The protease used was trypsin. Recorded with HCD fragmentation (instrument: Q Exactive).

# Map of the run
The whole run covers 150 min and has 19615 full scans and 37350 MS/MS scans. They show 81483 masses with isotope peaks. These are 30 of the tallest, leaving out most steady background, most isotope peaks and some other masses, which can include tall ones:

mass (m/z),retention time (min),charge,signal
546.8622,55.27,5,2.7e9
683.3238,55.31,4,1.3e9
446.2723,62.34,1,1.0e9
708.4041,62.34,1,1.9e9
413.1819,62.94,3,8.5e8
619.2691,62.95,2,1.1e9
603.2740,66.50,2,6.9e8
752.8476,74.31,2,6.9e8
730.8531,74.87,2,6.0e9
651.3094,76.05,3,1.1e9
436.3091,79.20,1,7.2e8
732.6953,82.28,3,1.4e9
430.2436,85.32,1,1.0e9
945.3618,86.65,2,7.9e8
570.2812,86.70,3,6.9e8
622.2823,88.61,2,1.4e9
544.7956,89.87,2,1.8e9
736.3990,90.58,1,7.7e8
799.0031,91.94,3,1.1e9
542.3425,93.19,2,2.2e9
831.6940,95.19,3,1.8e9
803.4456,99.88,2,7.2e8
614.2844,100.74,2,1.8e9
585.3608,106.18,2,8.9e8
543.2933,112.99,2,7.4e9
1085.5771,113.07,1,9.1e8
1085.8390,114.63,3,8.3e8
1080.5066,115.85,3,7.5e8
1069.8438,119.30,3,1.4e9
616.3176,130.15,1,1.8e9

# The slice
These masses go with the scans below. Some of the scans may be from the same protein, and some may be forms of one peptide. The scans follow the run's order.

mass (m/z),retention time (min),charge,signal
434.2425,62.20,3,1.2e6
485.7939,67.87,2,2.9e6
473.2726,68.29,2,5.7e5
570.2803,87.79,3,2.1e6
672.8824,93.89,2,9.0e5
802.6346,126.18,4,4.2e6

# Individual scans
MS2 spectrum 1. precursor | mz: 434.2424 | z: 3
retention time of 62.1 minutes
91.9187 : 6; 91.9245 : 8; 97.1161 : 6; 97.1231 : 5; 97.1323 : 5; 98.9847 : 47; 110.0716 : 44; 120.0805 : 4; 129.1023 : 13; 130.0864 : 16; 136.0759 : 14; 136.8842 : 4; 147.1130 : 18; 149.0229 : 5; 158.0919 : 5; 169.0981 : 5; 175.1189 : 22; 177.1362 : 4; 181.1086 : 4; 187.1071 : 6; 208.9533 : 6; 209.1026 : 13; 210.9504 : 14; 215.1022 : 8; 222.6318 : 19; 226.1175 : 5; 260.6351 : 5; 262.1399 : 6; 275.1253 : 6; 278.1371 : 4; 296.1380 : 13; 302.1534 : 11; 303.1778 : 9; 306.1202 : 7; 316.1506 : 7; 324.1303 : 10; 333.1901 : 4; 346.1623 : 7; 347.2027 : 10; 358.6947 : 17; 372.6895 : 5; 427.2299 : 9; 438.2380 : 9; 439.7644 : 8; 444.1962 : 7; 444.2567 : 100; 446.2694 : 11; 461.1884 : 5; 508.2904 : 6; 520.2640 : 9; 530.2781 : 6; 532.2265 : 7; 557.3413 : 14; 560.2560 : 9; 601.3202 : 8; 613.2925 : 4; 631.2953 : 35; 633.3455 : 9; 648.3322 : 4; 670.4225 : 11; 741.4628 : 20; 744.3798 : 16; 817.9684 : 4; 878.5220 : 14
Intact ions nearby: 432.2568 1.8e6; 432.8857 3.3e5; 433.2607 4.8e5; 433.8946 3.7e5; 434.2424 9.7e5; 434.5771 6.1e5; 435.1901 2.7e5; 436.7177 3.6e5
Best hit: VDAHHAIIPTAR, firm, 99%
Peak annotations:
444.2567,y4
110.0716,imm H
631.2953,b6
175.1189,y1
741.4628,y7
222.6318,y4++
744.3798,b7
878.5220,y8
557.3413,y5
209.1026,int AH
670.4225,y6
347.2027,y3
324.1303,int DAH
427.2299,y4-NH3
560.2560,b5
439.7644,y8++
601.3202,y11++
215.1022,b2
316.1506,b6++
346.1623,int AHH
275.1253,int HH
187.1071,a2
508.2904,y9++
461.1884,int DAHH
158.0919,y1-NH3
372.6895,b7++
181.1086,int AH-CO

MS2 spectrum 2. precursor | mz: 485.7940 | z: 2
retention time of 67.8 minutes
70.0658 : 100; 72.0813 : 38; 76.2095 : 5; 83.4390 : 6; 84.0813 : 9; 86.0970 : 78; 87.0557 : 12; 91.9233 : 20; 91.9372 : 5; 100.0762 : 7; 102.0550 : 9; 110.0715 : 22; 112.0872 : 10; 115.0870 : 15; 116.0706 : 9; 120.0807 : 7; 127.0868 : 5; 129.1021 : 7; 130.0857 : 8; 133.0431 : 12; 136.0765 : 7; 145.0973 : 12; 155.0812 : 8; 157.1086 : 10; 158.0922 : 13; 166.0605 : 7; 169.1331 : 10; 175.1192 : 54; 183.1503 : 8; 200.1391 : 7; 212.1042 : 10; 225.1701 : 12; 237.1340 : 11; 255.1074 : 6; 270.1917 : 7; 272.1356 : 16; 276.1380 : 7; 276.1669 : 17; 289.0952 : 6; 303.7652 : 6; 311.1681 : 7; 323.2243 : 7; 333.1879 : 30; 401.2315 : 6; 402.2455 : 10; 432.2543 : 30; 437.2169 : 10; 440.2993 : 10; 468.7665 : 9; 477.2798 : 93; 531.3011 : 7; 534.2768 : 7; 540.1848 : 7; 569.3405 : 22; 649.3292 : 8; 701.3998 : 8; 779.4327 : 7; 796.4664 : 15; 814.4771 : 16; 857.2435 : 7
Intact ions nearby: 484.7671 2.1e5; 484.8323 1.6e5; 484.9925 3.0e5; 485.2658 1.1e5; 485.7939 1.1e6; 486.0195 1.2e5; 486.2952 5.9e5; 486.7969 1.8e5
Best hit: RLGIEINR, good, 95%
Peak annotations:
477.2798,parent-NH3++
86.0970,imm L/I
175.1192,y1
569.3405,b5
276.1669,b5-H2O++
814.4771,y7
272.1356,y2-NH3
796.4664,b7
158.0922,y1-NH3
87.0557,imm N
112.0872,imm R-NH3
157.1086,y1-H2O
402.2455,y3
440.2993,b4
102.0550,imm E
701.3998,y6
779.4327,b7-NH3
270.1917,b2

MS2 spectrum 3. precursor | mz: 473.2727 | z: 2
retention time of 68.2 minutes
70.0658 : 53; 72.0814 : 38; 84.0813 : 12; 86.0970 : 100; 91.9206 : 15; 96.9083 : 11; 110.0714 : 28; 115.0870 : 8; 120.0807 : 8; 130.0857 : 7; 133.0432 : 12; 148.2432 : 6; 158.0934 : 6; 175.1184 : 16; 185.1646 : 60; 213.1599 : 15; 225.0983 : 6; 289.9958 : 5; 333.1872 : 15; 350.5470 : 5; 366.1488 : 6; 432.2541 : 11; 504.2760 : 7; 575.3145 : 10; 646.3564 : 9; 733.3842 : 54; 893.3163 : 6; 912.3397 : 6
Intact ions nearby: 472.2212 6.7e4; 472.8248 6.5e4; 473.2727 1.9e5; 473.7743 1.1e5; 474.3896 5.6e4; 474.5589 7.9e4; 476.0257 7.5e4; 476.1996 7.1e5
Best hit: IVSAAESLR, firm, 99%
Peak annotations:
86.0970,imm L/I
185.1646,a2
733.3842,y7
72.0814,imm V
175.1184,y1
213.1599,b2
575.3145,y5
646.3564,y6
504.2760,y4
158.0934,y1-NH3

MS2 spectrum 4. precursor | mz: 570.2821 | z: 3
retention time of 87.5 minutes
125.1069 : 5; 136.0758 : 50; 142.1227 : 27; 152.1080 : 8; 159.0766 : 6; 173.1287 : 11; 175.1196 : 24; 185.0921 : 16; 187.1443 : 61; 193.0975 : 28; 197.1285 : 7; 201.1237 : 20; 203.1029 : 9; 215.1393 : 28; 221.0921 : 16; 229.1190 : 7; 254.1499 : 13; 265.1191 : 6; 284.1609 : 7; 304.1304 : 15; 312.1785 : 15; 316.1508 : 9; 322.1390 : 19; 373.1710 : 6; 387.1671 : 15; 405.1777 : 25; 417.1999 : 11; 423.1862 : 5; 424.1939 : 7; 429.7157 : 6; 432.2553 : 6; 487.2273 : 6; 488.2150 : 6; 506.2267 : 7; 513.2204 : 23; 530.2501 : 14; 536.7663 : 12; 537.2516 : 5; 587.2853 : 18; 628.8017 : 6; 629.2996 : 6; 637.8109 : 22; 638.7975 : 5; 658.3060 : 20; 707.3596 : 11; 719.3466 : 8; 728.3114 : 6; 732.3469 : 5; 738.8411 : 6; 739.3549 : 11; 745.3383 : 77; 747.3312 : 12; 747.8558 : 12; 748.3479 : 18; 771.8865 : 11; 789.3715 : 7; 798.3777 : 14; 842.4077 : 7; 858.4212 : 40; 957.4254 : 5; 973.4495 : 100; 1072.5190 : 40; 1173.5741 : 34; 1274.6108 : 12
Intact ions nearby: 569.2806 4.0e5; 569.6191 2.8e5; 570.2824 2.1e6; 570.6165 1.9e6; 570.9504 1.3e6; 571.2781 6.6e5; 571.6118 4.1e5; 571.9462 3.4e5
Best hit: TLEEVTGDQM(+15.99)GVSGLR picked at isotope +1, fair, 65%
Peak annotations:
973.4495,b9
187.1443,a2
215.1393,b2
175.1196,y1
304.1304,int M(+15.99)GV
739.3549,y14-NH3++ M+1
197.1285,b2-H2O
373.1710,int VTGD
432.2553,y4
738.8411,y14-NH3++

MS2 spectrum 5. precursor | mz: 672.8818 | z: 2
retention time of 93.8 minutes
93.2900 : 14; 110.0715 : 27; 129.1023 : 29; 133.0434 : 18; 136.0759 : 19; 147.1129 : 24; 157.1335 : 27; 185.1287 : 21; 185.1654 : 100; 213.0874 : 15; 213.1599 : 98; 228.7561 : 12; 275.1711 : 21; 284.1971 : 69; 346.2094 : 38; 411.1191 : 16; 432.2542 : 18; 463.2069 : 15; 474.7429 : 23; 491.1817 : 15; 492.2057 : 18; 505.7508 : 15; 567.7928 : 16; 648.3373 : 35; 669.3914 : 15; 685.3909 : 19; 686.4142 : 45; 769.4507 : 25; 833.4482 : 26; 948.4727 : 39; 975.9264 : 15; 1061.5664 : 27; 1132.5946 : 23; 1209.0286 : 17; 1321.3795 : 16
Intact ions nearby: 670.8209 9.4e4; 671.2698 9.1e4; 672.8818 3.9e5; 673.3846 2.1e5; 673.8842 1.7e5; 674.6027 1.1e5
Best hit: VLALDMGSLVAGAK, firm, 99%
Peak annotations:
185.1654,a2
213.1599,b2
284.1971,b3
948.4727,y10
346.2094,y4
129.1023,y1-H2O
157.1335,int LA-CO
1061.5664,y11
833.4482,y9
147.1129,y1
1132.5946,y12
474.7429,y10++
185.1287,int LA
275.1711,y3
685.3909,y8-NH3

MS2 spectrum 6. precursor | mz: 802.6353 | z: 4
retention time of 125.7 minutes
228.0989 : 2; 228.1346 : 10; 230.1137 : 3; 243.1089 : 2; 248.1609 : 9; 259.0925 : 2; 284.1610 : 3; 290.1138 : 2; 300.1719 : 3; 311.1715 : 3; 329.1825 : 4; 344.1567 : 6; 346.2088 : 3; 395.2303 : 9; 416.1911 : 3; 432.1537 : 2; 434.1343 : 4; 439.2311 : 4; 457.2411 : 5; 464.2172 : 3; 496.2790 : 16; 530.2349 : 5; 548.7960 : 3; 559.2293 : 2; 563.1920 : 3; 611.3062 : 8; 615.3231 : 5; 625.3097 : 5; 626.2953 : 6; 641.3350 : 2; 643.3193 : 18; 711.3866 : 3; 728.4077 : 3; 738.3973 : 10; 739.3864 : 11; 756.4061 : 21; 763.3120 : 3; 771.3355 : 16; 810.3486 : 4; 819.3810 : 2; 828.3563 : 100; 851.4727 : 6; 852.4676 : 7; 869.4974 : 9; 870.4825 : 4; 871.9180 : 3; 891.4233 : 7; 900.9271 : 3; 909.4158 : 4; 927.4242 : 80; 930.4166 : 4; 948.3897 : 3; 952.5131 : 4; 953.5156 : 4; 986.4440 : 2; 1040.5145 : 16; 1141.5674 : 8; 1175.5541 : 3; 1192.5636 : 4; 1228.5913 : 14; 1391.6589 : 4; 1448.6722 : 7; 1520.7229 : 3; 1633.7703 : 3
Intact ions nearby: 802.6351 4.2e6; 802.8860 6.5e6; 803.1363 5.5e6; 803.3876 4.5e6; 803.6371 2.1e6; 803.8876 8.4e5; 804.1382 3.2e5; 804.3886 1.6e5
Best hit: none found

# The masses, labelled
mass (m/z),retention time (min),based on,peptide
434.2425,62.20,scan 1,VDAHHAIIPTAR
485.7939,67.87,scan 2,RLGIEINR
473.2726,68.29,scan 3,IVSAAESLR
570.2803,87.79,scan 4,TLEEVTGDQM(+15.99)GVSGLR picked at isotope +1 (uncertain)
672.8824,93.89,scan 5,VLALDMGSLVAGAK
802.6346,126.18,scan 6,unknown